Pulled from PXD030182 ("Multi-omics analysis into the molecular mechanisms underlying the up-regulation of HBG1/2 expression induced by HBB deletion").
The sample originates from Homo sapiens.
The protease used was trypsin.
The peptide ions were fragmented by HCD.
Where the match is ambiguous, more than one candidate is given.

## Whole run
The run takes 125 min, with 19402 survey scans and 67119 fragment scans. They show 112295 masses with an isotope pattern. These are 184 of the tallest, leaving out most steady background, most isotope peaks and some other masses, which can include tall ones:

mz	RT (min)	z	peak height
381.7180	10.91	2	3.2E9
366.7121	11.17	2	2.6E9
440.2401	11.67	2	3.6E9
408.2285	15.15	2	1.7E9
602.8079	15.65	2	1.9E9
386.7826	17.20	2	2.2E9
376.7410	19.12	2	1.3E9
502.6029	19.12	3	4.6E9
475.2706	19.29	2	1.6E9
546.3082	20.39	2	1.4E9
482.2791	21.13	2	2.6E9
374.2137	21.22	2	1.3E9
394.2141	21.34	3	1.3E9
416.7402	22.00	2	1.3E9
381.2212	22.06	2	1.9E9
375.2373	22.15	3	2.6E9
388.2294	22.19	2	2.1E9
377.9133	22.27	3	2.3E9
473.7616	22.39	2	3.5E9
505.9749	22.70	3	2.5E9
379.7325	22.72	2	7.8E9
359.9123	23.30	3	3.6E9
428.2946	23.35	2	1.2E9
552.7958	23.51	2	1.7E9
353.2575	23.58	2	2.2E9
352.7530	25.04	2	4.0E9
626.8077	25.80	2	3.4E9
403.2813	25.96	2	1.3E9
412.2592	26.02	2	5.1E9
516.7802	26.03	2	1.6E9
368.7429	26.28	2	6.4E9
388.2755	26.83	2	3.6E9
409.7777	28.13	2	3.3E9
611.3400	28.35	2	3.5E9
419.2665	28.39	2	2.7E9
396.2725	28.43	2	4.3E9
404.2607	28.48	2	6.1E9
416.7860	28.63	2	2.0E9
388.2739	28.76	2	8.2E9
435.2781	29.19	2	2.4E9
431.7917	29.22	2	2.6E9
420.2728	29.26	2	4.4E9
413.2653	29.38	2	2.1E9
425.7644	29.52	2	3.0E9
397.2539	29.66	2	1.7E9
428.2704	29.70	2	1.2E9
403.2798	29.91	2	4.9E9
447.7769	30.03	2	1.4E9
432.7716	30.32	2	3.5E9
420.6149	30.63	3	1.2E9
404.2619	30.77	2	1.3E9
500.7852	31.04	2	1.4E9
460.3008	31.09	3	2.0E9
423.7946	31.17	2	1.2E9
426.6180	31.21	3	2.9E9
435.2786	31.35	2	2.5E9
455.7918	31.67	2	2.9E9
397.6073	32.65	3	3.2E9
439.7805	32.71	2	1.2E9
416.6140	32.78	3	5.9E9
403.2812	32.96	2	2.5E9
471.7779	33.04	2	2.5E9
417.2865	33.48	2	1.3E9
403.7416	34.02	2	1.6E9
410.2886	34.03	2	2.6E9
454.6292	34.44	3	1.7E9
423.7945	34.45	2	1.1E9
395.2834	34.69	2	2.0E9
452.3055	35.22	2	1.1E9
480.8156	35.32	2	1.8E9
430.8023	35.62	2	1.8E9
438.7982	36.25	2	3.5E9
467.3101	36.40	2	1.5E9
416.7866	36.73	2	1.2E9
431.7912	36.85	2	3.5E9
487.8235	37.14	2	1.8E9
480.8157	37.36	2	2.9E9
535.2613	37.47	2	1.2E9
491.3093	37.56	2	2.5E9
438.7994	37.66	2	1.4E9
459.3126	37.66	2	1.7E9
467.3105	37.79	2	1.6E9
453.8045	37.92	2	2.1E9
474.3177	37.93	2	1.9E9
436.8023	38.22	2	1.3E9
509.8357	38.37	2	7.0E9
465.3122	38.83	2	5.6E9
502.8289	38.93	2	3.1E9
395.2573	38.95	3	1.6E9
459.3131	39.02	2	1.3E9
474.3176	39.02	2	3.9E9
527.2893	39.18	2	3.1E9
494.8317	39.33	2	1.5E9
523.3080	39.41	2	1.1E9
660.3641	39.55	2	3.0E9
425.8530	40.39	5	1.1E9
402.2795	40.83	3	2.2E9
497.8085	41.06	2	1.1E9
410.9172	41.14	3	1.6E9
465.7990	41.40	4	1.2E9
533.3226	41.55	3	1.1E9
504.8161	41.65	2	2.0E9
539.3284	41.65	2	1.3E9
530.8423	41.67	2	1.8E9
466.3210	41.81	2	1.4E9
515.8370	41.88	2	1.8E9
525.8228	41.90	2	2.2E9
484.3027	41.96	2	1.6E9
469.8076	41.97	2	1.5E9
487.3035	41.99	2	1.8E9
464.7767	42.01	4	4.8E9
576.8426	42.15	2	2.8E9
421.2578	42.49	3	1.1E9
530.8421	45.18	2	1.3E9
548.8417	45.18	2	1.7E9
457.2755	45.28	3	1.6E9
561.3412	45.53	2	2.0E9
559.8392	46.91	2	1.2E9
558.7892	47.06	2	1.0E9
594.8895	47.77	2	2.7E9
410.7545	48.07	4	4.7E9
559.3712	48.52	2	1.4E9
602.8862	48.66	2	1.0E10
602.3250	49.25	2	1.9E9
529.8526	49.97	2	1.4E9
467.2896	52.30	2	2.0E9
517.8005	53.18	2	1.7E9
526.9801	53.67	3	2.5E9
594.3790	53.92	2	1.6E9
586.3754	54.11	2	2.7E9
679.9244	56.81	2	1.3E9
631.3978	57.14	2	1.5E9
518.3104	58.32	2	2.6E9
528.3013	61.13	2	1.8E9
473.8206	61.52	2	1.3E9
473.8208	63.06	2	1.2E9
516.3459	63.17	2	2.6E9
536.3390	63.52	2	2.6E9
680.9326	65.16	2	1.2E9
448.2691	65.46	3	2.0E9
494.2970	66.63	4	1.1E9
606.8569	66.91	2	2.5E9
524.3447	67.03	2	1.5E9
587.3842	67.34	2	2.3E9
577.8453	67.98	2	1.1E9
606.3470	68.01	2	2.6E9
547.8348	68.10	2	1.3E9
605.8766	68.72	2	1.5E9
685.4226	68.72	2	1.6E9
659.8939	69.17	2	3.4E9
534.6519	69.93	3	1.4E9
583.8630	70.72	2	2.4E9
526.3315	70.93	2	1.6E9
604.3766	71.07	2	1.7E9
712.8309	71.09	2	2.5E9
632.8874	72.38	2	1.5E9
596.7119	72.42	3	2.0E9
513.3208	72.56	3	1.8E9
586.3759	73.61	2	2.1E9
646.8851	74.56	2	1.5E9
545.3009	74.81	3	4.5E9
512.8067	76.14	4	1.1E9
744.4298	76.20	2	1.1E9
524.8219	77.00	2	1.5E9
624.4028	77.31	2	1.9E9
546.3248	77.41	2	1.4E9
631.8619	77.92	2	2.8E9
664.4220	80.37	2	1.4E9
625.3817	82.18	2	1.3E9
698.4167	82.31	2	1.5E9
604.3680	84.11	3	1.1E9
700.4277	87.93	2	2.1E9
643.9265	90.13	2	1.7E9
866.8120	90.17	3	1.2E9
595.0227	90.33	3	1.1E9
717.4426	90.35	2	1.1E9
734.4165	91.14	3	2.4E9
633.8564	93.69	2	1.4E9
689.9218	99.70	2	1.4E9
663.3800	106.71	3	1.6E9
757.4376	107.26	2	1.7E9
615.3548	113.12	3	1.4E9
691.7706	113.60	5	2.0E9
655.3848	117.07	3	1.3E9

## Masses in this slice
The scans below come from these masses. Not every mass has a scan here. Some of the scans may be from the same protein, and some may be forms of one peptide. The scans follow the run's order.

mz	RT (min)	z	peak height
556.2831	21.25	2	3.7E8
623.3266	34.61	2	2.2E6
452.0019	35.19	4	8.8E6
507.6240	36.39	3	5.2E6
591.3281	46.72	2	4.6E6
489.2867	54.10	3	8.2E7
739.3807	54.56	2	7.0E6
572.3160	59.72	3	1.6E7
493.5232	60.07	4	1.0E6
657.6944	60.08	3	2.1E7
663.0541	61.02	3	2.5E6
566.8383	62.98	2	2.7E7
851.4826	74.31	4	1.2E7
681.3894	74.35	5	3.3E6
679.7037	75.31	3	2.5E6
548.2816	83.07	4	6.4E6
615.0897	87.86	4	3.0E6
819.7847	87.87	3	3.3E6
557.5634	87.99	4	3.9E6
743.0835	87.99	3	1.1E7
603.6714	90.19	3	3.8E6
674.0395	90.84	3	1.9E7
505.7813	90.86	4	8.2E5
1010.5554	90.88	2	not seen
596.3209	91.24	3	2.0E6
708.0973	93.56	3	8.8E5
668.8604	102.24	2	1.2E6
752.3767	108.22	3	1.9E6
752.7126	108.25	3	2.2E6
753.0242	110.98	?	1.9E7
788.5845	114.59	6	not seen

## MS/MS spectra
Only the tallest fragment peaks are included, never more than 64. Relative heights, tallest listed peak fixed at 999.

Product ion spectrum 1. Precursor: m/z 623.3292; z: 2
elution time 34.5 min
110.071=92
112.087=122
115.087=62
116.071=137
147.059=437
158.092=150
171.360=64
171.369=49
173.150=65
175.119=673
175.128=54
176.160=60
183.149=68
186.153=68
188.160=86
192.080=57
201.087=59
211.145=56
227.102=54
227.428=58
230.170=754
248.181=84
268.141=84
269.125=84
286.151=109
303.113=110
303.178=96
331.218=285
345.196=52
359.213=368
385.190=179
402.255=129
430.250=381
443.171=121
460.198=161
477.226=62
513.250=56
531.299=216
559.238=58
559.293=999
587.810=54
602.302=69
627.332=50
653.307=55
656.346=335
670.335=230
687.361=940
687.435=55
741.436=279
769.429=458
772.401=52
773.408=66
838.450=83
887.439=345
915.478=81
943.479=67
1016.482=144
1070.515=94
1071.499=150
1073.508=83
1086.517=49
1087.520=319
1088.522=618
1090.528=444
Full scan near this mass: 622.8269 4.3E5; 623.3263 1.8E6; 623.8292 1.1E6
Possible identities:
1) [+229.1629]-EAEPLC[+71.0371]QR | 90%
Source protein: Kinesin light chain 4 (KLC4, Q9NSK0) (or a close relative)
Annotation: {"559.293": "b3", "687.361": "y5", "230.170": "intact tag", "175.119": "y1", "769.429": "b5", "430.250": "b2", "359.213": "b1", "887.439": "y7", "656.346": "b4", "331.218": "a1", "741.436": "a5", "670.335": "y5-17", "531.299": "a3", "385.190": "PLC[+71.0371] internal", "460.198": "y3-17", "158.092": "y1-17", "402.255": "a2", "112.087": "imm(R-17)", "303.113": "C[+71.0371]Q internal", "286.151": "y2-17", "303.178": "y2", "915.478": "a6", "183.149": "PL-28 internal", "943.479": "b6", "477.226": "y3", "201.087": "AE internal", "211.145": "PL internal", "513.250": "PLC[+71.0371]Q internal", "227.102": "EP internal"}

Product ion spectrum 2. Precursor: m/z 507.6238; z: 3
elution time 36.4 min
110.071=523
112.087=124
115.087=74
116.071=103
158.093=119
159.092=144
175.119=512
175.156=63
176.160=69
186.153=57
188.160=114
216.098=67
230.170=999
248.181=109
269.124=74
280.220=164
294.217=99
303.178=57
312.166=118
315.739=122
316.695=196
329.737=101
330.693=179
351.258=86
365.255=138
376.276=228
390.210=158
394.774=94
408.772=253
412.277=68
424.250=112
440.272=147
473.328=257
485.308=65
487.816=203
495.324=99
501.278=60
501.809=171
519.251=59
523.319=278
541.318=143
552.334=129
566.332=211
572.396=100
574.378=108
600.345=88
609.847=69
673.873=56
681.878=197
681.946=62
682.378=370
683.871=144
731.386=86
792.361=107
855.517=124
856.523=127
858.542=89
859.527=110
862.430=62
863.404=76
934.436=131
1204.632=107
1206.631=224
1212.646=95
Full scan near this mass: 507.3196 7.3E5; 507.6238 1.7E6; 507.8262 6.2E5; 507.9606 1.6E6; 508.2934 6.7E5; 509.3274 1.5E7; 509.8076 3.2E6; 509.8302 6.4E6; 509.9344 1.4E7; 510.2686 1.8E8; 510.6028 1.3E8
Possible identities:
1) [TMT6plex]-K[TMT6plex]AASWESQR | 99%
Source protein: Transcription termination factor 1 (TTF1, Q15361)
Annotation: {"230.170": "intact tag", "175.119": "y1", "408.772": "b4^2", "566.332": "b6^2", "501.809": "b5^2", "390.210": "y3", "159.092": "imm(W)", "365.255": "b3^2", "934.436": "y8", "112.087": "imm(R-17)", "158.093": "y1-17", "792.361": "y6", "329.737": "b2^2", "294.217": "b1^2", "863.404": "y7", "609.847": "b7^2", "519.251": "y4", "303.178": "y2", "673.873": "b8^2"}

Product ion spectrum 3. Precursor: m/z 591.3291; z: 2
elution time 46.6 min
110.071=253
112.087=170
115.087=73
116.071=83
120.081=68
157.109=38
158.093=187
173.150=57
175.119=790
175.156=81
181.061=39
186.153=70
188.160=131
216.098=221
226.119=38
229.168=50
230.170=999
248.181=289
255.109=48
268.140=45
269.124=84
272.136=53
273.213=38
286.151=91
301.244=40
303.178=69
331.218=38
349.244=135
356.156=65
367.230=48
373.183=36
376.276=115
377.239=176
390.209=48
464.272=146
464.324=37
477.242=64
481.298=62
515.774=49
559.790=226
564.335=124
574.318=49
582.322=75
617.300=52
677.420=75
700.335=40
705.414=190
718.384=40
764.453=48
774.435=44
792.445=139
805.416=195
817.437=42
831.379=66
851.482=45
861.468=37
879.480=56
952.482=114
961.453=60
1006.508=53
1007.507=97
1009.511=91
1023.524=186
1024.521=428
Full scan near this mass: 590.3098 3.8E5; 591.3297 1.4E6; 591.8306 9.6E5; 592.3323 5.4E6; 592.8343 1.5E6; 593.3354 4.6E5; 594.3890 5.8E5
Possible identities:
1) [TMT6plex]-FSQISSQR | 99%
Source protein: Transcription termination factor 1 (TTF1, Q15361)
Annotation: {"230.170": "intact tag", "175.119": "y1", "805.416": "y7", "705.414": "b4", "158.093": "y1-17", "377.239": "b1", "112.087": "imm(R-17)", "464.272": "b2", "792.445": "b5", "349.244": "a1", "564.335": "a3", "286.151": "y2-17", "582.322": "p-18^2", "677.420": "a4", "303.178": "y2", "120.081": "imm(F)", "477.242": "y4", "879.480": "b6", "574.318": "b3-18", "764.453": "a5", "390.209": "y3", "851.482": "a6", "774.435": "b5-18", "718.384": "y6", "157.109": "y1-18", "861.468": "b6-18", "373.183": "y3-17"}

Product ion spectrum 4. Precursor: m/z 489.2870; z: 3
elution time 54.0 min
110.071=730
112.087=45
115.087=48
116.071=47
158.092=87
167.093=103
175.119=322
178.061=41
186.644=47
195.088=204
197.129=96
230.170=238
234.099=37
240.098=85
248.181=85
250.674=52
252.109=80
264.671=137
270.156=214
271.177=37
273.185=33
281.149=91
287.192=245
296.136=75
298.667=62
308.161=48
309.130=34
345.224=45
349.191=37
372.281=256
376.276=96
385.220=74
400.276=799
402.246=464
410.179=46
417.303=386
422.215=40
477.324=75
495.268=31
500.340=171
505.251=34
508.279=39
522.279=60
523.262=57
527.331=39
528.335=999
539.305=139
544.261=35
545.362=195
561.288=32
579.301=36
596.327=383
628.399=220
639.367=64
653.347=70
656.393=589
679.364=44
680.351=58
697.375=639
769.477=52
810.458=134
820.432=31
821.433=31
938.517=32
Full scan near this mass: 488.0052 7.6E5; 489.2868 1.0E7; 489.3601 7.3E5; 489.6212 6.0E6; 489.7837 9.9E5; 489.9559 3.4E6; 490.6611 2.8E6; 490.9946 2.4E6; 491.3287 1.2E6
Possible identities:
1) [TMT6plex]-GLQQITGHGGLR | 99%
Source protein: NADH dehydrogenase [ubiquinone] 1 alpha subcomplex subunit 12 (NDUFA12, Q9UI09)
Annotation: {"528.335": "b3", "400.276": "b2", "110.071": "imm(H)", "697.375": "y7", "656.393": "b4", "402.246": "y4", "596.327": "y6", "175.119": "y1", "372.281": "a2", "287.192": "b1", "230.170": "intact tag", "628.399": "a4", "270.156": "y5^2", "195.088": "GH internal", "500.340": "a3", "539.305": "y5", "810.458": "y8", "167.093": "GH-28 internal", "158.092": "y1-17", "252.109": "GHG internal", "296.136": "TGH internal", "385.220": "y4-17", "639.367": "b4-17", "298.667": "y6^2", "522.279": "y5-17", "680.351": "y7-17", "769.477": "b5", "345.224": "y3", "112.087": "imm(R-17)", "679.364": "y7-18", "349.191": "y7^2", "271.177": "y2-17", "579.301": "y6-17", "309.130": "GHGG internal", "938.517": "y9"}

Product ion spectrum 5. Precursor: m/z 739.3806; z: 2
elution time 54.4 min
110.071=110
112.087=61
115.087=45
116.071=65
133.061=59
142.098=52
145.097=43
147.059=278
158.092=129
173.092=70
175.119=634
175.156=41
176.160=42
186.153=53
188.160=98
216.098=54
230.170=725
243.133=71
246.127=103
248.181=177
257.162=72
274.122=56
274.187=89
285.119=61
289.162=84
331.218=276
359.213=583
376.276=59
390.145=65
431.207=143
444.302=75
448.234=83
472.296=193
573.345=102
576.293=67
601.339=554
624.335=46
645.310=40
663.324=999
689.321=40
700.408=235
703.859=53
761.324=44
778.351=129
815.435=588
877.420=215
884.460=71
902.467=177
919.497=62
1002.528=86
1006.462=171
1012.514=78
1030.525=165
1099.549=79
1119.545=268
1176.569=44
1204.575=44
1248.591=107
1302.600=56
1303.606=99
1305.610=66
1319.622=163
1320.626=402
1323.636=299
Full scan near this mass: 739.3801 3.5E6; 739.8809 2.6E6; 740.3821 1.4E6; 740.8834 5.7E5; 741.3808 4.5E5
Possible identities:
1) [+229.1629]-ELEVDSQC[+71.0371]VR | 90%
Source protein: Lysine-specific demethylase 9 (RSBN1, Q5VWQ0)
Annotation: {"663.324": "y5", "230.170": "intact tag", "175.119": "y1", "815.435": "b5", "359.213": "b1", "601.339": "b3", "331.218": "a1", "1119.545": "y9", "700.408": "b4", "877.420": "y7", "472.296": "b2", "902.467": "b6", "1006.462": "y8", "1030.525": "b7", "431.207": "y3-17", "778.351": "y6", "158.092": "y1-17", "246.127": "C[+71.0371]V-28 internal", "573.345": "a3", "274.187": "y2", "1002.528": "a7", "448.234": "y3", "1012.514": "b7-18", "444.302": "a2", "257.162": "y2-17", "884.460": "b6-18", "243.133": "LE internal", "576.293": "y4", "390.145": "SQC[+71.0371] internal", "112.087": "imm(R-17)", "274.122": "C[+71.0371]V internal", "216.098": "SQ internal", "1204.575": "b8", "761.324": "y6-17", "645.310": "y5-18"}

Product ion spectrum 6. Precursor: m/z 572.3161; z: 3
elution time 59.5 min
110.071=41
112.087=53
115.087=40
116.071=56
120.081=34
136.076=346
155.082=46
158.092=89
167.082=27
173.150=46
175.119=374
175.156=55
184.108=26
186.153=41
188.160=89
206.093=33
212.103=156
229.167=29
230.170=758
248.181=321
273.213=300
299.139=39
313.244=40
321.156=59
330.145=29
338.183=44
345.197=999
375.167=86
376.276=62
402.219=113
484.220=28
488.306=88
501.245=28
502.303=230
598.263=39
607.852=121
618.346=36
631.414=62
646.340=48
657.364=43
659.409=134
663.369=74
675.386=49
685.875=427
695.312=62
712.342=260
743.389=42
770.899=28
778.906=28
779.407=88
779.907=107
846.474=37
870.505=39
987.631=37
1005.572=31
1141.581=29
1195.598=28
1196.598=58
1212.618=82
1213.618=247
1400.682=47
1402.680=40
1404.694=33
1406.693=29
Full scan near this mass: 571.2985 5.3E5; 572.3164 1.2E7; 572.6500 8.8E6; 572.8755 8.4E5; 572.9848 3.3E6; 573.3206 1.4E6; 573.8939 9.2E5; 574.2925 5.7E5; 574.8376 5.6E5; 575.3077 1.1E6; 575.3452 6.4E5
Possible identities:
1) [TMT6plex]-N[Deamidated]GPFK[TMT6plex]PNYYR | 99%
Source protein: S-adenosylhomocysteine hydrolase-like protein 1 (AHCYL1, O43865) (or a close relative)
Annotation: {"345.197": "b1", "230.170": "intact tag", "685.875": "y9^2", "175.119": "y1", "136.076": "imm(Y)", "712.342": "y5", "502.303": "b5^2", "212.103": "PN internal", "659.409": "GPFK[TMT6plex] internal", "607.852": "b7^2", "402.219": "b2", "158.092": "y1-17", "375.167": "PNY internal", "695.312": "y5-17", "321.156": "y2-17", "112.087": "imm(R-17)", "646.340": "b4", "155.082": "GP internal", "338.183": "y2", "657.364": "y8^2", "598.263": "y4-17", "618.346": "a4", "120.081": "imm(F)", "484.220": "y3-17", "501.245": "y3", "184.108": "PN-28 internal"}

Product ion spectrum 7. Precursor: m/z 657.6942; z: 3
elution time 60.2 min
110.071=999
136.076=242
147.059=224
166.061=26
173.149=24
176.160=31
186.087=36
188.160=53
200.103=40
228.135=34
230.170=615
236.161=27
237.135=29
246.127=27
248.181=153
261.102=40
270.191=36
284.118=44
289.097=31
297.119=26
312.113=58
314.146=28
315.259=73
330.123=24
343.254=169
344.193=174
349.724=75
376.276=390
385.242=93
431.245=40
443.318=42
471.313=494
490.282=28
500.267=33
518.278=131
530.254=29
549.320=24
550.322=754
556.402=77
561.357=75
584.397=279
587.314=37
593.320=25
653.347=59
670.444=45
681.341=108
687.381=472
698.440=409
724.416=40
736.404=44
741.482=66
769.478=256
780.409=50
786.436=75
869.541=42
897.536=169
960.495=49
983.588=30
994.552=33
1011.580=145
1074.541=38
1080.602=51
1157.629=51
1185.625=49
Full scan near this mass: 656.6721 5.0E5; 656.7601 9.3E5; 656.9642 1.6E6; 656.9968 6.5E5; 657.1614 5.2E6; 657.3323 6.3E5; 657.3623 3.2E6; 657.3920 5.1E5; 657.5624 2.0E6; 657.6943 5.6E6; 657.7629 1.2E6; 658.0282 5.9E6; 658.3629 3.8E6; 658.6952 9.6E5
Possible identities:
1) [+229.1629]-LQINAQNC[+71.0371]VHC[+71.0371]K[+229.1629] | 90%
Source protein: Electron transfer flavoprotein-ubiquinone oxidoreductase, mitochondrial (ETFDH, Q16134)
Annotation: {"110.071": "imm(H)", "550.322": "y2", "230.170": "intact tag", "471.313": "b2", "687.381": "y3", "698.440": "b4", "376.276": "y1", "584.397": "b3", "769.478": "b5", "344.193": "y3^2", "897.536": "b6", "343.254": "b1", "1011.580": "b7", "556.402": "a3", "315.259": "a1", "741.482": "a5", "312.113": "HC[+71.0371] internal", "1157.629": "a8", "960.495": "y5", "1185.625": "b8", "670.444": "a4", "284.118": "HC[+71.0371]-28 internal", "443.318": "a2", "869.541": "a6", "261.102": "NC[+71.0371]-28 internal", "200.103": "AQ internal", "1074.541": "y6", "186.087": "NA internal", "228.135": "IN internal", "994.552": "b7-17", "289.097": "NC[+71.0371] internal", "983.588": "a7", "237.135": "VH internal", "314.146": "NAQ internal"}

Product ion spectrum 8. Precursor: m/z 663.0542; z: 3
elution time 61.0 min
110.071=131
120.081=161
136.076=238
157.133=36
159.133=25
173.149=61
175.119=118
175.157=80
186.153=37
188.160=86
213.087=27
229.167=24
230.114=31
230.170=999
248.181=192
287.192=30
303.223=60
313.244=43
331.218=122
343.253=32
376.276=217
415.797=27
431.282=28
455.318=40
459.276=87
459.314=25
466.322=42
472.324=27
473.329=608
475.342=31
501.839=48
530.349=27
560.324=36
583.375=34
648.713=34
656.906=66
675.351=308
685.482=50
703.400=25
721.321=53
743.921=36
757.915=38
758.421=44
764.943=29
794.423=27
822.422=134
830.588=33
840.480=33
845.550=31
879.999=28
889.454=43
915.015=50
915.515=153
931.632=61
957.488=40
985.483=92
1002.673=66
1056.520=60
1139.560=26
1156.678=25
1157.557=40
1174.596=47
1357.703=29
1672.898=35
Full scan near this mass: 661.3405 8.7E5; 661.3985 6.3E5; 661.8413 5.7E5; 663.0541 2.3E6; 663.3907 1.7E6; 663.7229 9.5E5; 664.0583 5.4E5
Possible identities:
1) [TMT6plex]-TQTDFYATK[TMT6plex]PK[TMT6plex] | 99%
Source protein: Protein TALPID3 (KIAA0586, Q9BVV6)
Annotation: {"230.170": "intact tag", "473.329": "y2", "675.351": "b4", "136.076": "imm(Y)", "376.276": "y1", "120.081": "imm(F)", "822.422": "b5", "331.218": "b1", "985.483": "b6", "459.276": "b2", "656.906": "y7^2", "1002.673": "y5", "931.632": "y4", "1056.520": "b7", "303.223": "a1", "501.839": "y5^2", "758.421": "b9^2 isotope", "466.322": "y4^2", "957.488": "a6", "1157.557": "b8", "455.318": "y2-18", "757.915": "b9^2", "560.324": "b3", "583.375": "y6^2", "830.588": "y3", "230.114": "QT internal", "764.943": "y9^2", "431.282": "a2", "415.797": "y3^2", "530.349": "ATK[TMT6plex] internal", "794.423": "a5", "1139.560": "b8-18", "459.314": "TK[TMT6plex] internal"}

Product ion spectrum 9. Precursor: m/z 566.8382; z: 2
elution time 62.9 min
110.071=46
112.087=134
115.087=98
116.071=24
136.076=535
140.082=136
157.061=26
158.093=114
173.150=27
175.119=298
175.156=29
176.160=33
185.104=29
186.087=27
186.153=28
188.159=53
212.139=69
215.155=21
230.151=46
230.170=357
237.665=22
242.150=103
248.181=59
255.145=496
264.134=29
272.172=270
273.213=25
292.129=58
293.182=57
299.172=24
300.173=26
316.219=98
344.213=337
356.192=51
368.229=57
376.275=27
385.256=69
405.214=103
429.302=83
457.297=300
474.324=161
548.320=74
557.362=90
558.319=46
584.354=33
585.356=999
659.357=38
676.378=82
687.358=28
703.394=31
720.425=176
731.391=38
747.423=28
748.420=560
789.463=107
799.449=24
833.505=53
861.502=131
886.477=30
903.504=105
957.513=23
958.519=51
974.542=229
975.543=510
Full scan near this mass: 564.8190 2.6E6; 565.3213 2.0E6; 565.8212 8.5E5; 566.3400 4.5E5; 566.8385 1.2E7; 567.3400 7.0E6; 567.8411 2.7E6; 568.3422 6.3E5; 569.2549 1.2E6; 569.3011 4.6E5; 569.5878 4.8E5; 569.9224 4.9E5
Possible identities:
1) [TMT6plex]-NLQYLPR | 99%
Source protein: Lysine-specific demethylase 9 (RSBN1, Q5VWQ0) (or a close relative)
Annotation: {"585.356": "b3", "748.420": "b4", "136.076": "imm(Y)", "255.145": "y2-17", "230.170": "intact tag", "344.213": "b1", "457.297": "b2", "175.119": "y1", "272.172": "y2", "720.425": "a4", "112.087": "imm(R-17)", "861.502": "b5", "158.093": "y1-17", "789.463": "y6", "405.214": "LQY internal", "242.150": "LQ internal", "316.219": "a1", "557.362": "a3", "429.302": "a2", "676.378": "y5", "548.320": "y4", "385.256": "y3", "292.129": "QY internal", "368.229": "y3-17", "833.505": "a5", "558.319": "p-17^2", "731.391": "b4-17", "659.357": "y5-17", "264.134": "QY-28 internal"}

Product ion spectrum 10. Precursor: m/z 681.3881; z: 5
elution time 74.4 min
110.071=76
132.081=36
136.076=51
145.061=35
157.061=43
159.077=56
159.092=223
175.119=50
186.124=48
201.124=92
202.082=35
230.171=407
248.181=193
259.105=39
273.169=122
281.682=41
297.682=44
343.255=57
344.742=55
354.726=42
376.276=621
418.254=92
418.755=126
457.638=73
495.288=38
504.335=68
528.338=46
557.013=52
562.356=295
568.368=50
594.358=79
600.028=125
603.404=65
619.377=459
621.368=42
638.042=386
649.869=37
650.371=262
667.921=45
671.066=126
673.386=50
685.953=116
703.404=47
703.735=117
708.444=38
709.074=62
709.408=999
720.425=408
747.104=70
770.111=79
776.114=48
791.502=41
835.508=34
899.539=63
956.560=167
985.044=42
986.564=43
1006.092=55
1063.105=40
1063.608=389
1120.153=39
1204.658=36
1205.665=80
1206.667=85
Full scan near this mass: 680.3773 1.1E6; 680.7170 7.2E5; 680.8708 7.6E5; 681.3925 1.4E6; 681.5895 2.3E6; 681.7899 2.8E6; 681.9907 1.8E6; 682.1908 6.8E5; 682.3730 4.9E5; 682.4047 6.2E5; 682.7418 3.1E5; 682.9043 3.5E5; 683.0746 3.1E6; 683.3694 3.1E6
Possible identities:
1) [TMT6plex]-K[TMT6plex]TPVK[TMT6plex]EPNSENVDISSGGGVTGWK[TMT6plex] | 99%
Source protein: Ras-related protein Rab-10 (RAB10, P61026)
Annotation: {"709.408": "b13^3", "376.276": "y1", "619.377": "y3", "720.425": "y4", "230.171": "intact tag", "1063.608": "b13^2", "638.042": "b11^3", "562.356": "y2", "159.092": "imm(W)", "956.560": "b11^2", "671.066": "b12^3", "600.028": "b10^3", "273.169": "y2-17^2", "685.953": "b6^2", "201.124": "IS internal", "457.638": "b6^3", "747.104": "b14^3", "899.539": "b10^2", "159.077": "TG internal", "1006.092": "b12^2", "344.742": "b2^2", "557.013": "b9^3", "776.114": "b15^3", "703.404": "y4-17", "281.682": "y2^2", "791.502": "b8^2", "259.105": "SGGG internal", "1120.153": "b14^2", "202.082": "NS internal", "145.061": "SG internal"}

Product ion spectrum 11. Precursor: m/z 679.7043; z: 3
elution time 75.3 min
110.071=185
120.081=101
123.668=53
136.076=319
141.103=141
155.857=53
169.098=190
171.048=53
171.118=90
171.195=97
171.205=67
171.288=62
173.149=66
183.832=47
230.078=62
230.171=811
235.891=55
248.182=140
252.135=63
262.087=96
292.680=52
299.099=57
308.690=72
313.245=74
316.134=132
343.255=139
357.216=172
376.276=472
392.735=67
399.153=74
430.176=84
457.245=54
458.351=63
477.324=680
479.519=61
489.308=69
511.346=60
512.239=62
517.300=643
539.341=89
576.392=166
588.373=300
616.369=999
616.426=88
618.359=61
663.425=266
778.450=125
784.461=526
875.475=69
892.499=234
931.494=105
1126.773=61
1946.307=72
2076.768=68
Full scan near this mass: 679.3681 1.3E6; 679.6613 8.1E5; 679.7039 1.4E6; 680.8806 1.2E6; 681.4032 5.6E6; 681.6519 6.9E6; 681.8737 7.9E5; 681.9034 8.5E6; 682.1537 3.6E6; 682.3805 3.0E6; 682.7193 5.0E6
Possible identities:
1) [+229.1629]-LC[+71.0371]VPAM[+15.9949]NVNDSVTK[+229.1629] picked at isotope +1 | 90%
Source protein: S-adenosylhomocysteine hydrolase-like protein 1 (AHCYL1, O43865) (or a close relative)
Annotation: {"616.369": "b3", "230.171": "intact tag", "477.324": "y2", "517.300": "b2", "784.461": "b5", "376.276": "y1", "588.373": "a3", "663.425": "y4", "892.499": "y6", "169.098": "PA internal", "576.392": "y3", "141.103": "PA-28 internal", "343.255": "b1", "316.134": "PAM[+15.9949] internal", "778.450": "y5", "931.494": "b6", "262.087": "M[+15.9949]N internal", "430.176": "PAM[+15.9949]N internal", "489.308": "a2", "875.475": "y6-17", "230.078": "ND internal"}

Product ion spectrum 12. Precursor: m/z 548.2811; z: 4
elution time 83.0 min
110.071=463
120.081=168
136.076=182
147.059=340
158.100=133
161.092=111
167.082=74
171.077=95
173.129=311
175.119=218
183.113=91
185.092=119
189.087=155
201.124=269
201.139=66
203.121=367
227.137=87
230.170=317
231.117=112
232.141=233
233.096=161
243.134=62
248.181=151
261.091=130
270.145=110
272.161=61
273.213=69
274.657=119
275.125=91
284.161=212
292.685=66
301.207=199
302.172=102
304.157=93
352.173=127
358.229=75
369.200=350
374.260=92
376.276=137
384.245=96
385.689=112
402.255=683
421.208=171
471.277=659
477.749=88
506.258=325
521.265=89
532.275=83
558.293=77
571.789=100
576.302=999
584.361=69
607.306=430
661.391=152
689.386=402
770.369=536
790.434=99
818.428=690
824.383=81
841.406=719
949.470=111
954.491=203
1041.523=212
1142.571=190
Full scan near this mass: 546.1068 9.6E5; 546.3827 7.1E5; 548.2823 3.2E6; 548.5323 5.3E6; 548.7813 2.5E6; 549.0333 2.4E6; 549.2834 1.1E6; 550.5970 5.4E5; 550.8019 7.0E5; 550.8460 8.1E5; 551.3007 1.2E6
Possible identities:
1) [+229.1629]-ATC[+71.0371]IEMVTSLAYTHHGR | 90%
Source protein: 26S proteasome non-ATPase regulatory subunit 5 (PSMD5, Q16401)
Annotation: {"576.302": "b3", "841.406": "y7", "818.428": "b5", "402.255": "b2", "770.369": "y6", "110.071": "imm(H)", "607.306": "y5", "689.386": "b4", "203.121": "MV-28 internal", "369.200": "y3", "506.258": "y4", "230.170": "intact tag", "173.129": "VT-28 internal", "201.124": "VT internal", "232.141": "y2", "175.119": "y1", "284.161": "TSL-18 internal", "1041.523": "y9", "954.491": "y8", "301.207": "b1", "1142.571": "y10", "136.076": "imm(Y)", "421.208": "y7^2", "233.096": "EM-28 internal", "189.087": "TS internal", "661.391": "a4", "261.091": "EM internal", "352.173": "y3-17", "231.117": "MV internal", "385.689": "y6^2", "161.092": "TS-28 internal", "949.470": "b6", "302.172": "TSL internal", "571.789": "y10^2", "790.434": "a5", "384.245": "b2-18", "171.077": "TS-18 internal", "304.157": "y5^2", "374.260": "a2", "275.125": "HH internal", "183.113": "VT-18 internal", "521.265": "y9^2", "477.749": "y8^2", "824.383": "y7-17", "558.293": "b3-18", "273.213": "a1", "243.134": "IE internal", "272.161": "SLA internal"}

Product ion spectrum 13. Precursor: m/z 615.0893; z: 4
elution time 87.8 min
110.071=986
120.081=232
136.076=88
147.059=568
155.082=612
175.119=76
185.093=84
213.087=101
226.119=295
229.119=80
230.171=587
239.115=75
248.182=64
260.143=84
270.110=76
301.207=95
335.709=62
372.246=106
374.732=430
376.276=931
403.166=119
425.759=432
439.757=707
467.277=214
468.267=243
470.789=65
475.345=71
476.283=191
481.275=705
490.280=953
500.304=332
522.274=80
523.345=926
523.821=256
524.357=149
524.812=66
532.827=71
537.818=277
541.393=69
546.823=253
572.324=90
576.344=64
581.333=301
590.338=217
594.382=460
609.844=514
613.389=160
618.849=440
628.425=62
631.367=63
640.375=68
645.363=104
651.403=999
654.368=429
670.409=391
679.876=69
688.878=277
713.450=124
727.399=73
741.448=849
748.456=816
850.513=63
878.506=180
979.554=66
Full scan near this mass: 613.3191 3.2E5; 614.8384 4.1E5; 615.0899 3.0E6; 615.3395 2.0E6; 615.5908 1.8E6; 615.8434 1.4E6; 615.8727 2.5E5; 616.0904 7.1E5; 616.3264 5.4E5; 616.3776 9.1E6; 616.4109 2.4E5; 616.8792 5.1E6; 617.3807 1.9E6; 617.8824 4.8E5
Possible identities:
1) [+229.1629]-AAQIGAHTLSGAC[+71.0371]LDPGAFK[+229.1629] | 90%
Source protein: Electron transfer flavoprotein-ubiquinone oxidoreductase, mitochondrial (ETFDH, Q16134)
Annotation: {"651.403": "y4", "110.071": "imm(H)", "490.280": "b8^2", "376.276": "y1", "523.345": "y2", "741.448": "b6", "748.456": "y5", "439.757": "b7^2", "481.275": "b8-18^2", "155.082": "PG internal", "230.171": "intact tag", "609.844": "b11-18^2", "594.382": "y3", "618.849": "b11^2", "374.732": "y5^2", "654.368": "b12^2", "670.409": "b5", "500.304": "b3", "581.333": "b10-18^2", "226.119": "PGA internal", "537.818": "b9-18^2", "546.823": "b9^2", "120.081": "imm(F)", "590.338": "b10^2", "878.506": "b7", "613.389": "b4", "713.450": "a6", "403.166": "C[+71.0371]LD internal", "372.246": "b2", "645.363": "b12-18^2", "213.087": "DP internal", "301.207": "b1", "185.093": "DP-28 internal", "229.119": "LD internal", "270.110": "DPG internal", "239.115": "HT internal", "979.554": "b8", "850.513": "a7"}

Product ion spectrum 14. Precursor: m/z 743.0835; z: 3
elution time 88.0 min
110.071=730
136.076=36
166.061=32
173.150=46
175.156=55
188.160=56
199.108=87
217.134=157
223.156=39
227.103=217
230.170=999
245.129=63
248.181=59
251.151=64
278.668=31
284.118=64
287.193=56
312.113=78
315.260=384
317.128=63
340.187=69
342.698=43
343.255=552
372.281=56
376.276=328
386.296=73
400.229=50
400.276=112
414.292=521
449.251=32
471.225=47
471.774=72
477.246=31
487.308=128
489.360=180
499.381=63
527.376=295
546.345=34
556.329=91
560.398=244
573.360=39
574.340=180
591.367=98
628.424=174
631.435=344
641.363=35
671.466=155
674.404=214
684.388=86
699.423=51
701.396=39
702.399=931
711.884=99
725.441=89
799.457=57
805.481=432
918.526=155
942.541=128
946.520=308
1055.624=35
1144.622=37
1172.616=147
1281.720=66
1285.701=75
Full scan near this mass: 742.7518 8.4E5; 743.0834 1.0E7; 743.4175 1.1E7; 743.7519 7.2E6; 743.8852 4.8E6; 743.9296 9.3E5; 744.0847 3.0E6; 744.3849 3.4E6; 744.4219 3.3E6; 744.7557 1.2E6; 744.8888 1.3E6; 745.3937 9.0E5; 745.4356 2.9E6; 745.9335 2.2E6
Possible identities:
1) [+229.1629]-GISSQPFPELHC[+71.0371]AALK[+229.1629] | 90%
Source protein: 26S proteasome non-ATPase regulatory subunit 5 (PSMD5, Q16401)
Annotation: {"230.170": "intact tag", "702.399": "b5", "110.071": "imm(H)", "805.481": "y5", "631.435": "y4", "376.276": "y1", "946.520": "b7", "560.398": "y3", "227.103": "PE internal", "674.404": "a5", "574.340": "b4", "489.360": "y2", "217.134": "PF-28 internal", "918.526": "a7", "1172.616": "b9", "942.541": "y6", "487.308": "b3", "400.276": "b2", "711.884": "b11^2", "556.329": "b4-18", "199.108": "PE-28 internal", "684.388": "b5-18", "312.113": "HC[+71.0371] internal", "1285.701": "b10", "471.774": "y6^2", "340.187": "PEL internal", "1281.720": "y9", "251.151": "LH internal", "284.118": "HC[+71.0371]-28 internal", "317.128": "C[+71.0371]AA internal", "245.129": "PF internal", "799.457": "b6", "372.281": "a2", "287.193": "b1", "471.225": "PFPE internal", "223.156": "LH-28 internal", "1144.622": "a9", "1055.624": "y7", "641.363": "y9^2", "546.345": "a4", "477.246": "PELH internal"}

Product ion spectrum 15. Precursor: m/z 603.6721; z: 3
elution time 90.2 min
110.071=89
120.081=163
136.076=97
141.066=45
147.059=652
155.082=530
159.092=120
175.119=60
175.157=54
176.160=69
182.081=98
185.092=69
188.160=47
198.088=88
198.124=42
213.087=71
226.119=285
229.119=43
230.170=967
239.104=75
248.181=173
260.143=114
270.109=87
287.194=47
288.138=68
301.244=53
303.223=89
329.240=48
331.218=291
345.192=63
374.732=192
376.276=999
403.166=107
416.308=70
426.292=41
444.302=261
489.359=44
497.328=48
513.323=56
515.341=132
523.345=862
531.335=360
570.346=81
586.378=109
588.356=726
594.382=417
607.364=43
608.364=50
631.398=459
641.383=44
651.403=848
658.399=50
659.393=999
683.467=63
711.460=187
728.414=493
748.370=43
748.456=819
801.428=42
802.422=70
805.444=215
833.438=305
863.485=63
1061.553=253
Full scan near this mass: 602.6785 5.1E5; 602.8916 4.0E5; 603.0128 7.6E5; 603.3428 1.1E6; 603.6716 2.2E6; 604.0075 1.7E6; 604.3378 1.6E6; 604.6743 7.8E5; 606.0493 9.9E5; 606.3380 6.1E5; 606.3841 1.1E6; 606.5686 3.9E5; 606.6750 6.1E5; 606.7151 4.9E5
Against scan 13, this peptide measures about 648.33 Da lighter. Shared peaks include that scan's y1, y2, y3, y4, y5 and y5^2. Moved by the same mass: scan 13's b8 to 331.218 (b1 here).
Possible identities:
1) [+229.1629]-TLSGAC[+71.0371]LDPGAFK[+229.1629] | 90%
Source protein: Electron transfer flavoprotein-ubiquinone oxidoreductase, mitochondrial (ETFDH, Q16134)
Annotation: {"376.276": "y1", "659.393": "b5", "230.170": "intact tag", "523.345": "y2", "651.403": "y4", "748.456": "y5", "588.356": "b4", "155.082": "PG internal", "631.398": "a5", "594.382": "y3", "531.335": "b3", "833.438": "b6", "331.218": "b1", "226.119": "PGA internal", "444.302": "b2", "1061.553": "b8", "805.444": "a6", "374.732": "y5^2", "120.081": "imm(F)", "260.143": "C[+71.0371]L-28 internal", "403.166": "C[+71.0371]LD internal", "303.223": "a1", "270.109": "DPG internal", "570.346": "b4-18", "213.087": "DP internal", "416.308": "a2", "185.092": "DP-28 internal", "288.138": "C[+71.0371]L internal", "863.485": "y6", "513.323": "b3-18", "641.383": "b5-18", "229.119": "LD internal", "426.292": "b2-18"}

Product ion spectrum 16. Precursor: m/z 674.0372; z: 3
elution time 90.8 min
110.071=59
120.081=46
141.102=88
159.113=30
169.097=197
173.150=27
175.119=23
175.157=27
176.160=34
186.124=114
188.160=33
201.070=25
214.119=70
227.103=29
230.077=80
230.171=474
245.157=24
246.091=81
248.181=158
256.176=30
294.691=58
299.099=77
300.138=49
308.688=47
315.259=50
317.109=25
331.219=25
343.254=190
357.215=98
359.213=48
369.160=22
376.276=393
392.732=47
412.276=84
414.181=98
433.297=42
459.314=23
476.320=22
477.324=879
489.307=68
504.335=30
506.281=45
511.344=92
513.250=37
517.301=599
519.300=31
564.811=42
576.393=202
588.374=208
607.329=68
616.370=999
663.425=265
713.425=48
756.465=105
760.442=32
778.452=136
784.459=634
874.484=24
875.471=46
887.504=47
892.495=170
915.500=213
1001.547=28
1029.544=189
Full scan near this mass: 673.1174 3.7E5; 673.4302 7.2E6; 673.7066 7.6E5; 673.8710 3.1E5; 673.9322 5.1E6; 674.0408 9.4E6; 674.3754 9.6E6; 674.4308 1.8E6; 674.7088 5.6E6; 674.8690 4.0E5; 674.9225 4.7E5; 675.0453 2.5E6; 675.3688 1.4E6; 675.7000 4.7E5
Possible identities:
1) [+229.1629]-LC[+71.0371]VPAMNVNDSVTK[+229.1629] | 90%
Source protein: S-adenosylhomocysteine hydrolase-like protein 1 (AHCYL1, O43865) (or a close relative)
Annotation: {"616.370": "b3", "477.324": "y2", "784.459": "b5", "517.301": "b2", "230.171": "intact tag", "376.276": "y1", "663.425": "y4", "915.500": "b6", "588.374": "a3", "576.393": "y3", "169.097": "PA internal", "343.254": "b1", "1029.544": "b7", "892.495": "y6", "778.452": "y5", "186.124": "NV-28 internal", "756.465": "a5", "414.181": "PAMN internal", "141.102": "PA-28 internal", "246.091": "MN internal", "230.077": "ND internal", "299.099": "NDS-18 internal", "214.119": "NV internal", "489.307": "a2", "315.259": "a1", "300.138": "PAM internal", "713.425": "b4", "887.504": "a6", "875.471": "y6-17", "513.250": "PAMNV internal", "760.442": "y5-18", "1001.547": "a7", "317.109": "NDS internal", "874.484": "y6-18", "459.314": "y2-18"}

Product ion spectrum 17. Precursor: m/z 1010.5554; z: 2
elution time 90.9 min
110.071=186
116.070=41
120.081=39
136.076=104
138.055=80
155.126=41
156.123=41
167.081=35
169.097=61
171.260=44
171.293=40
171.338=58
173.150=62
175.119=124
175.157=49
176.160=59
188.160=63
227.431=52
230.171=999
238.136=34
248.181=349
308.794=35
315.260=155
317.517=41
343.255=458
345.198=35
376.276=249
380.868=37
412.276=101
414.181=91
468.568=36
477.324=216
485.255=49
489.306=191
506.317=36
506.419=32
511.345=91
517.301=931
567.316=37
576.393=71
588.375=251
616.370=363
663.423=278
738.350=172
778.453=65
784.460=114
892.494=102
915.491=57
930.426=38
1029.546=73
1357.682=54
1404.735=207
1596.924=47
Same neutral mass as scan 16, at another charge and at about the same time. Recurring here: that scan's b5, b7, y1, y2, y3, y4, y5 and y6.
Possible identities:
1) [+229.1629]-LC[+71.0371]VPAMNVNDSVTK[+229.1629] | 90%
Source protein: S-adenosylhomocysteine hydrolase-like protein 1 (AHCYL1, O43865) (or a close relative)
Annotation: {"230.171": "intact tag", "517.301": "b2", "343.255": "b1", "616.370": "b3", "663.423": "y4", "588.375": "a3", "376.276": "y1", "477.324": "y2", "1404.735": "y11", "489.306": "a2", "315.260": "a1", "784.460": "b5", "892.494": "y6", "414.181": "PAMN internal", "1029.546": "b7", "576.393": "y3", "778.453": "y5", "169.097": "PA internal", "1357.682": "b10"}

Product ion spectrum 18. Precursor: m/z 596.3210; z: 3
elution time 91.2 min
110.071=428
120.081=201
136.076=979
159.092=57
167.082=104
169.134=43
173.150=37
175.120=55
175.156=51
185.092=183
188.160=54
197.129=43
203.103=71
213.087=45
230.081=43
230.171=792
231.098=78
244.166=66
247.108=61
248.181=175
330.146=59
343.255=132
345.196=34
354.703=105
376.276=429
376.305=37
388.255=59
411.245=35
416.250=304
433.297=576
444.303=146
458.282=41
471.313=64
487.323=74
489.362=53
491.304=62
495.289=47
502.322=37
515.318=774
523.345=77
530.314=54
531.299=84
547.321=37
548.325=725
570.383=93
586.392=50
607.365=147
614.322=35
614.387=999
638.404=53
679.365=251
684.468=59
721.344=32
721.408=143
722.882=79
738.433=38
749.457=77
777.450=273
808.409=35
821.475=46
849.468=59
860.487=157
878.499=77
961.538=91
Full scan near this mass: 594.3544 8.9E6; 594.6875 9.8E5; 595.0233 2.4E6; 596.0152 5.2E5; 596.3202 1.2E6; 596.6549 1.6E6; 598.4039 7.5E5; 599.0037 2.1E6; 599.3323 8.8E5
Possible identities:
1) [TMT6plex]-WVVYTTEMN[Deamidated]GK[TMT6plex] | 99%
Source protein: NADH dehydrogenase [ubiquinone] 1 alpha subcomplex subunit 12 (NDUFA12, Q9UI09)
Annotation: {"614.387": "b3", "136.076": "imm(Y)", "230.171": "intact tag", "515.318": "b2", "548.325": "y3", "433.297": "y2", "376.276": "y1", "416.250": "b1", "777.450": "b4", "679.365": "y4", "185.092": "TT-18 internal", "860.487": "b5-18", "961.538": "b6-18", "531.299": "y3-17", "231.098": "TE internal", "749.457": "a4", "878.499": "b5", "487.323": "a2", "203.103": "TT internal", "388.255": "a1", "159.092": "imm(W)", "530.314": "y3-18", "586.392": "a3", "213.087": "TE-18 internal", "808.409": "y5"}

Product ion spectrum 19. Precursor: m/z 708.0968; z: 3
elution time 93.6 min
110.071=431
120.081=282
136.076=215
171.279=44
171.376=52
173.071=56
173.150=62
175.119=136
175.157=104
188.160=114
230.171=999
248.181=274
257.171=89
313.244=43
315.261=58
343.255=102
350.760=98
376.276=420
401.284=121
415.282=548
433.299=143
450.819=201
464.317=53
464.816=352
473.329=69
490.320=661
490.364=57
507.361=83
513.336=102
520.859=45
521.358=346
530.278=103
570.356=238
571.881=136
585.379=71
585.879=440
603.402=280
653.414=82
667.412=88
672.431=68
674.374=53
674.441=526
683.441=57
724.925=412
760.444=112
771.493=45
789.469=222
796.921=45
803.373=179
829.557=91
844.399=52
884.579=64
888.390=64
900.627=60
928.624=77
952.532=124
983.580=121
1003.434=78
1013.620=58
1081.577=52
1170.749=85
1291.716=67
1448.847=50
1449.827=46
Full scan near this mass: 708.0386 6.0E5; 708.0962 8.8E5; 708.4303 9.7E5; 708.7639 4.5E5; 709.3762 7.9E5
Possible identities:
1) [TMT6plex]-LK[TMT6plex]EVLEYN[Deamidated]AIGGK[TMT6plex] | 99%
Source protein: Farnesyl pyrophosphate synthase (FDPS, P14324)
Annotation: {"230.171": "intact tag", "490.320": "y3", "415.282": "b3^2", "674.441": "y5", "585.879": "b6^2", "376.276": "y1", "724.925": "b8^2", "464.816": "b4^2", "521.358": "b5^2", "603.402": "y4", "789.469": "y6", "136.076": "imm(Y)", "433.299": "y2", "952.532": "y7", "760.444": "b9^2", "343.255": "b1", "350.760": "b2^2", "829.557": "b3", "667.412": "b7^2", "1170.749": "b6", "928.624": "b4", "900.627": "a4", "315.261": "a1", "1081.577": "y8", "1448.847": "b8"}

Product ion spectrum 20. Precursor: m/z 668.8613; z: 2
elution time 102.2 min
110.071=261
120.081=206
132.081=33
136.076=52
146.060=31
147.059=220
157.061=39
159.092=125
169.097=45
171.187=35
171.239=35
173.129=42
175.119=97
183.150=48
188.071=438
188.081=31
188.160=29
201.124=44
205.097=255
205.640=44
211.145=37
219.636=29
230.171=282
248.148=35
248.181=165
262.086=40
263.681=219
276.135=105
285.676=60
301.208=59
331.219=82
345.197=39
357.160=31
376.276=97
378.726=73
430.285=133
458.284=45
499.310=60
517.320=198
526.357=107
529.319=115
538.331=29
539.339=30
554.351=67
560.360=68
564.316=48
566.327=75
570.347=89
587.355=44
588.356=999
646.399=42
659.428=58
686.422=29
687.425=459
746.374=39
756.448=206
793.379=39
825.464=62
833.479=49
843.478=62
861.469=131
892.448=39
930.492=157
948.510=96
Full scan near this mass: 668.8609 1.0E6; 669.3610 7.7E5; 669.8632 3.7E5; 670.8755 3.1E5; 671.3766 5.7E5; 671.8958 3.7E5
Possible identities:
1) [+229.1629]-TVSAVC[+71.0371]SLAW | 90%
Source protein: Lysine-specific demethylase 9 (RSBN1, Q5VWQ0) (or a close relative)
Annotation: {"588.356": "b4", "687.425": "b5", "230.171": "intact tag", "205.097": "y1", "517.320": "b3", "930.492": "b7-18", "430.285": "b2", "861.469": "b6", "159.092": "imm(W)", "276.135": "y2", "948.510": "b7", "570.347": "b4-18", "331.219": "b1", "560.360": "a4", "499.310": "b3-18", "659.428": "a5", "833.479": "a6", "201.124": "SL internal", "173.129": "SL-28 internal", "262.086": "C[+71.0371]S internal"}

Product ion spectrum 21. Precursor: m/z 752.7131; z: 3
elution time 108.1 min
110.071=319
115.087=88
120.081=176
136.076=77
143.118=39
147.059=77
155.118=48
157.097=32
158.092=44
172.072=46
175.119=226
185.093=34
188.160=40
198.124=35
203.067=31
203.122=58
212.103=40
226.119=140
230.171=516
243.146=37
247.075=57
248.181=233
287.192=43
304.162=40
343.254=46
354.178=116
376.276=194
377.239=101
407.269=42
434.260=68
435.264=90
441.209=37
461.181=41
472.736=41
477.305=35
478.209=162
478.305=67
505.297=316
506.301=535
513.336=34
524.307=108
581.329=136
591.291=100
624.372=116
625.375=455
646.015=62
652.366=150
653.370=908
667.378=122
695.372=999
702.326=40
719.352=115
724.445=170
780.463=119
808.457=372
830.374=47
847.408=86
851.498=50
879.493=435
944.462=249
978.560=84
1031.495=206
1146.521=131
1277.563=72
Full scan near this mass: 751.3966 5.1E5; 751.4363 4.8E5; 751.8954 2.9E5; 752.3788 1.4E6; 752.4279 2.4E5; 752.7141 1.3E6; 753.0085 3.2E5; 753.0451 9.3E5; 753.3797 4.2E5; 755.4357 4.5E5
Possible identities:
1) [+229.1629]-FFGNLAVMDSPQQIC[+71.0371]ER picked at isotope +1 | 90%
Source protein: 26S proteasome non-ATPase regulatory subunit 5 (PSMD5, Q16401)
Annotation: {"695.372": "b4", "506.301": "b2-18", "230.171": "intact tag", "879.493": "b6", "808.457": "b5", "944.462": "y7", "175.119": "y1", "1031.495": "y8", "120.081": "imm(F)", "478.209": "y3", "226.119": "PQ internal", "581.329": "b3", "1146.521": "y9", "667.378": "a4", "780.463": "a5", "354.178": "PQQ internal", "719.352": "y5", "524.307": "b2", "377.239": "b1", "591.291": "y4", "847.408": "y6", "978.560": "b7", "1277.563": "y10", "247.075": "MD internal", "851.498": "a6", "172.072": "GN internal", "158.092": "y1-17", "461.181": "y3-17", "472.736": "y7^2", "702.326": "y5-17", "304.162": "y2", "441.209": "SPQQ internal", "198.124": "PQ-28 internal", "185.093": "SP internal", "157.097": "SP-28 internal", "203.067": "DS internal"}

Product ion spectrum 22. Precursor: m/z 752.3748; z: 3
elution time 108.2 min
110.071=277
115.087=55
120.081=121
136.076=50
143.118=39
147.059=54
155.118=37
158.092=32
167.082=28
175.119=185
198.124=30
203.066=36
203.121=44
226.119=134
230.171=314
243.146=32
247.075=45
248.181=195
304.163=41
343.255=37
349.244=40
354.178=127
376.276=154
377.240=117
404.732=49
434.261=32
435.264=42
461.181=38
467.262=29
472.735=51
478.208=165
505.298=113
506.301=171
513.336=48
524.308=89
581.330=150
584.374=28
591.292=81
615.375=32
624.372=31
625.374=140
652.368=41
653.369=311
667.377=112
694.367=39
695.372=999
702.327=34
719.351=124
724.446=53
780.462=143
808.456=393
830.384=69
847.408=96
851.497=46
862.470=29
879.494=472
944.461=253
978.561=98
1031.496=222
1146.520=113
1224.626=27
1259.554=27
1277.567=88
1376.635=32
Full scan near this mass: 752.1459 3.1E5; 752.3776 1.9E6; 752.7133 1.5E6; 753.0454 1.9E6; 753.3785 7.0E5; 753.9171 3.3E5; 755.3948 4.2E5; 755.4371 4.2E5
Possible identities:
1) [+229.1629]-FFGNLAVMDSPQQIC[+71.0371]ER | 90%
Source protein: 26S proteasome non-ATPase regulatory subunit 5 (PSMD5, Q16401)
Annotation: {"695.372": "b4", "879.494": "b6", "808.456": "b5", "230.171": "intact tag", "944.461": "y7", "1031.496": "y8", "175.119": "y1", "506.301": "b2-18", "478.208": "y3", "581.330": "b3", "780.462": "a5", "226.119": "PQ internal", "354.178": "PQQ internal", "719.351": "y5", "120.081": "imm(F)", "377.240": "b1", "1146.520": "y9", "667.377": "a4", "978.561": "b7", "847.408": "y6", "524.308": "b2", "1277.567": "y10", "591.292": "y4", "830.384": "y6-17", "472.735": "y7^2", "851.497": "a6", "247.075": "MD internal", "304.163": "y2", "349.244": "a1", "461.181": "y3-17", "203.066": "DS internal", "702.327": "y5-17", "1376.635": "y11", "158.092": "y1-17", "198.124": "PQ-28 internal", "862.470": "b6-17", "467.262": "PQQI internal", "1259.554": "y10-18", "1224.626": "b9"}

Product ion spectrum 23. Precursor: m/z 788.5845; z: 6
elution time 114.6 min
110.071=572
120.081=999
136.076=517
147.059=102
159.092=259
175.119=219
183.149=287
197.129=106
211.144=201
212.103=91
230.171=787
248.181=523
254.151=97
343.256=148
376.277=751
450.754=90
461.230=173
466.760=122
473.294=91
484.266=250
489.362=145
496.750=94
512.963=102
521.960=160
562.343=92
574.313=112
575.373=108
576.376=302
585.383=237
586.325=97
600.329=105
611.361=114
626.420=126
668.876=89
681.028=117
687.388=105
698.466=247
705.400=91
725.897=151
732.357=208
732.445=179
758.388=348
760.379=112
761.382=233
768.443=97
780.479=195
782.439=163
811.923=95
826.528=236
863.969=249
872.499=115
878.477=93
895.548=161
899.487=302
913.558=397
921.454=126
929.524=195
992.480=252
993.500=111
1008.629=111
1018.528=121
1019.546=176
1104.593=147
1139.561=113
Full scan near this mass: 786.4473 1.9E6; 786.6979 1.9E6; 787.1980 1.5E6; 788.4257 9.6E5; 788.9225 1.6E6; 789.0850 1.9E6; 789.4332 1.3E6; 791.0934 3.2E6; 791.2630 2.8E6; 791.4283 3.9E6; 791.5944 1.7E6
Possible identities: not identified

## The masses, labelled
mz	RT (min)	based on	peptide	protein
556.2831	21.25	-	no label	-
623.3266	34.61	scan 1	[+229.1629]-EAEPLC[+71.0371]QR	KLC4 (or a close relative)
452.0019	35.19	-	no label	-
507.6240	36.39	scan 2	[TMT6plex]-K[TMT6plex]AASWESQR	TTF1
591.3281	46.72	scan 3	[TMT6plex]-FSQISSQR	TTF1
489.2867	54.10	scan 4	[TMT6plex]-GLQQITGHGGLR	NDUFA12
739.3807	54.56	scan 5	[+229.1629]-ELEVDSQC[+71.0371]VR	RSBN1
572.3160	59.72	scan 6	[TMT6plex]-N[Deamidated]GPFK[TMT6plex]PNYYR	AHCYL1 (or a close relative)
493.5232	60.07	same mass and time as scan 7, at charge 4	[+229.1629]-LQINAQNC[+71.0371]VHC[+71.0371]K[+229.1629]	ETFDH
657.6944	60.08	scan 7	[+229.1629]-LQINAQNC[+71.0371]VHC[+71.0371]K[+229.1629]	ETFDH
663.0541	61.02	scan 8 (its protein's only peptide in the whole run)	[TMT6plex]-TQTDFYATK[TMT6plex]PK[TMT6plex]	KIAA0586 (rests on one peptide)
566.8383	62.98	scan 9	[TMT6plex]-NLQYLPR	RSBN1 (or a close relative)
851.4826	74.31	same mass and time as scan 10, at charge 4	[TMT6plex]-K[TMT6plex]TPVK[TMT6plex]EPNSENVDISSGGGVTGWK[TMT6plex]	RAB10
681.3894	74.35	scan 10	[TMT6plex]-K[TMT6plex]TPVK[TMT6plex]EPNSENVDISSGGGVTGWK[TMT6plex]	RAB10
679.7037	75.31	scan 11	[+229.1629]-LC[+71.0371]VPAM[+15.9949]NVNDSVTK[+229.1629] picked at isotope +1	AHCYL1 (or a close relative)
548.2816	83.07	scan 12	[+229.1629]-ATC[+71.0371]IEMVTSLAYTHHGR	PSMD5
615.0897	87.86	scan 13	[+229.1629]-AAQIGAHTLSGAC[+71.0371]LDPGAFK[+229.1629]	ETFDH
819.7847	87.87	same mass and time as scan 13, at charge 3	[+229.1629]-AAQIGAHTLSGAC[+71.0371]LDPGAFK[+229.1629]	ETFDH
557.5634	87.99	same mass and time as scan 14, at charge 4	[+229.1629]-GISSQPFPELHC[+71.0371]AALK[+229.1629]	PSMD5
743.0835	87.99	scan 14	[+229.1629]-GISSQPFPELHC[+71.0371]AALK[+229.1629]	PSMD5
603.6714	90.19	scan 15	[+229.1629]-TLSGAC[+71.0371]LDPGAFK[+229.1629]	ETFDH
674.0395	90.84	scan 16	[+229.1629]-LC[+71.0371]VPAMNVNDSVTK[+229.1629]	AHCYL1 (or a close relative)
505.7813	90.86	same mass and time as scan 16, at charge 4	[+229.1629]-LC[+71.0371]VPAMNVNDSVTK[+229.1629]	AHCYL1 (or a close relative)
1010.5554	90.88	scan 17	[+229.1629]-LC[+71.0371]VPAMNVNDSVTK[+229.1629]	AHCYL1 (or a close relative)
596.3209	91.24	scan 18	[TMT6plex]-WVVYTTEMN[Deamidated]GK[TMT6plex]	NDUFA12
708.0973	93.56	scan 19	[TMT6plex]-LK[TMT6plex]EVLEYN[Deamidated]AIGGK[TMT6plex]	FDPS
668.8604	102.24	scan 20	[+229.1629]-TVSAVC[+71.0371]SLAW	RSBN1 (or a close relative)
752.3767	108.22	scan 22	[+229.1629]-FFGNLAVMDSPQQIC[+71.0371]ER	PSMD5
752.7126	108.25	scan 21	[+229.1629]-FFGNLAVMDSPQQIC[+71.0371]ER picked at isotope +1	PSMD5
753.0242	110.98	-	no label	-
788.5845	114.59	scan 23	no label	-

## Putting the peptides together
- Scans 2 and 3: 2 peptides of Transcription termination factor 1 (TTF1, Q15361). These scans cover residues 174-182 and 657-664 of its 905 residues.
- Scans 4 and 18: 2 peptides of NADH dehydrogenase [ubiquinone] 1 alpha subcomplex subunit 12 (NDUFA12, Q9UI09). These scans cover residues 10-21 and 61-71 of its 145 residues.
- Scans 5, 9 and 20: 3 peptides of Lysine-specific demethylase 9 (RSBN1, Q5VWQ0). These scans cover residues 560-566, 688-697 and 729-738 of its 802 residues. 2 of the peptides could also come from a close relative.
- Scans 6, 11, 16 and 17: 2 peptides of S-adenosylhomocysteine hydrolase-like protein 1 (AHCYL1, O43865). These scans cover residues 271-284 and 520-529 of its 530 residues. Each could also come from a close relative.
- Scans 7, 13 and 15: 3 peptides of Electron transfer flavoprotein-ubiquinone oxidoreductase, mitochondrial (ETFDH, Q16134). These scans cover residues 106-125 and 579-590 of its 617 residues.
- Scans 12, 14, 21 and 22: 3 peptides of 26S proteasome non-ATPase regulatory subunit 5 (PSMD5, Q16401). These scans cover residues 225-241, 276-292 and 401-416 of its 504 residues.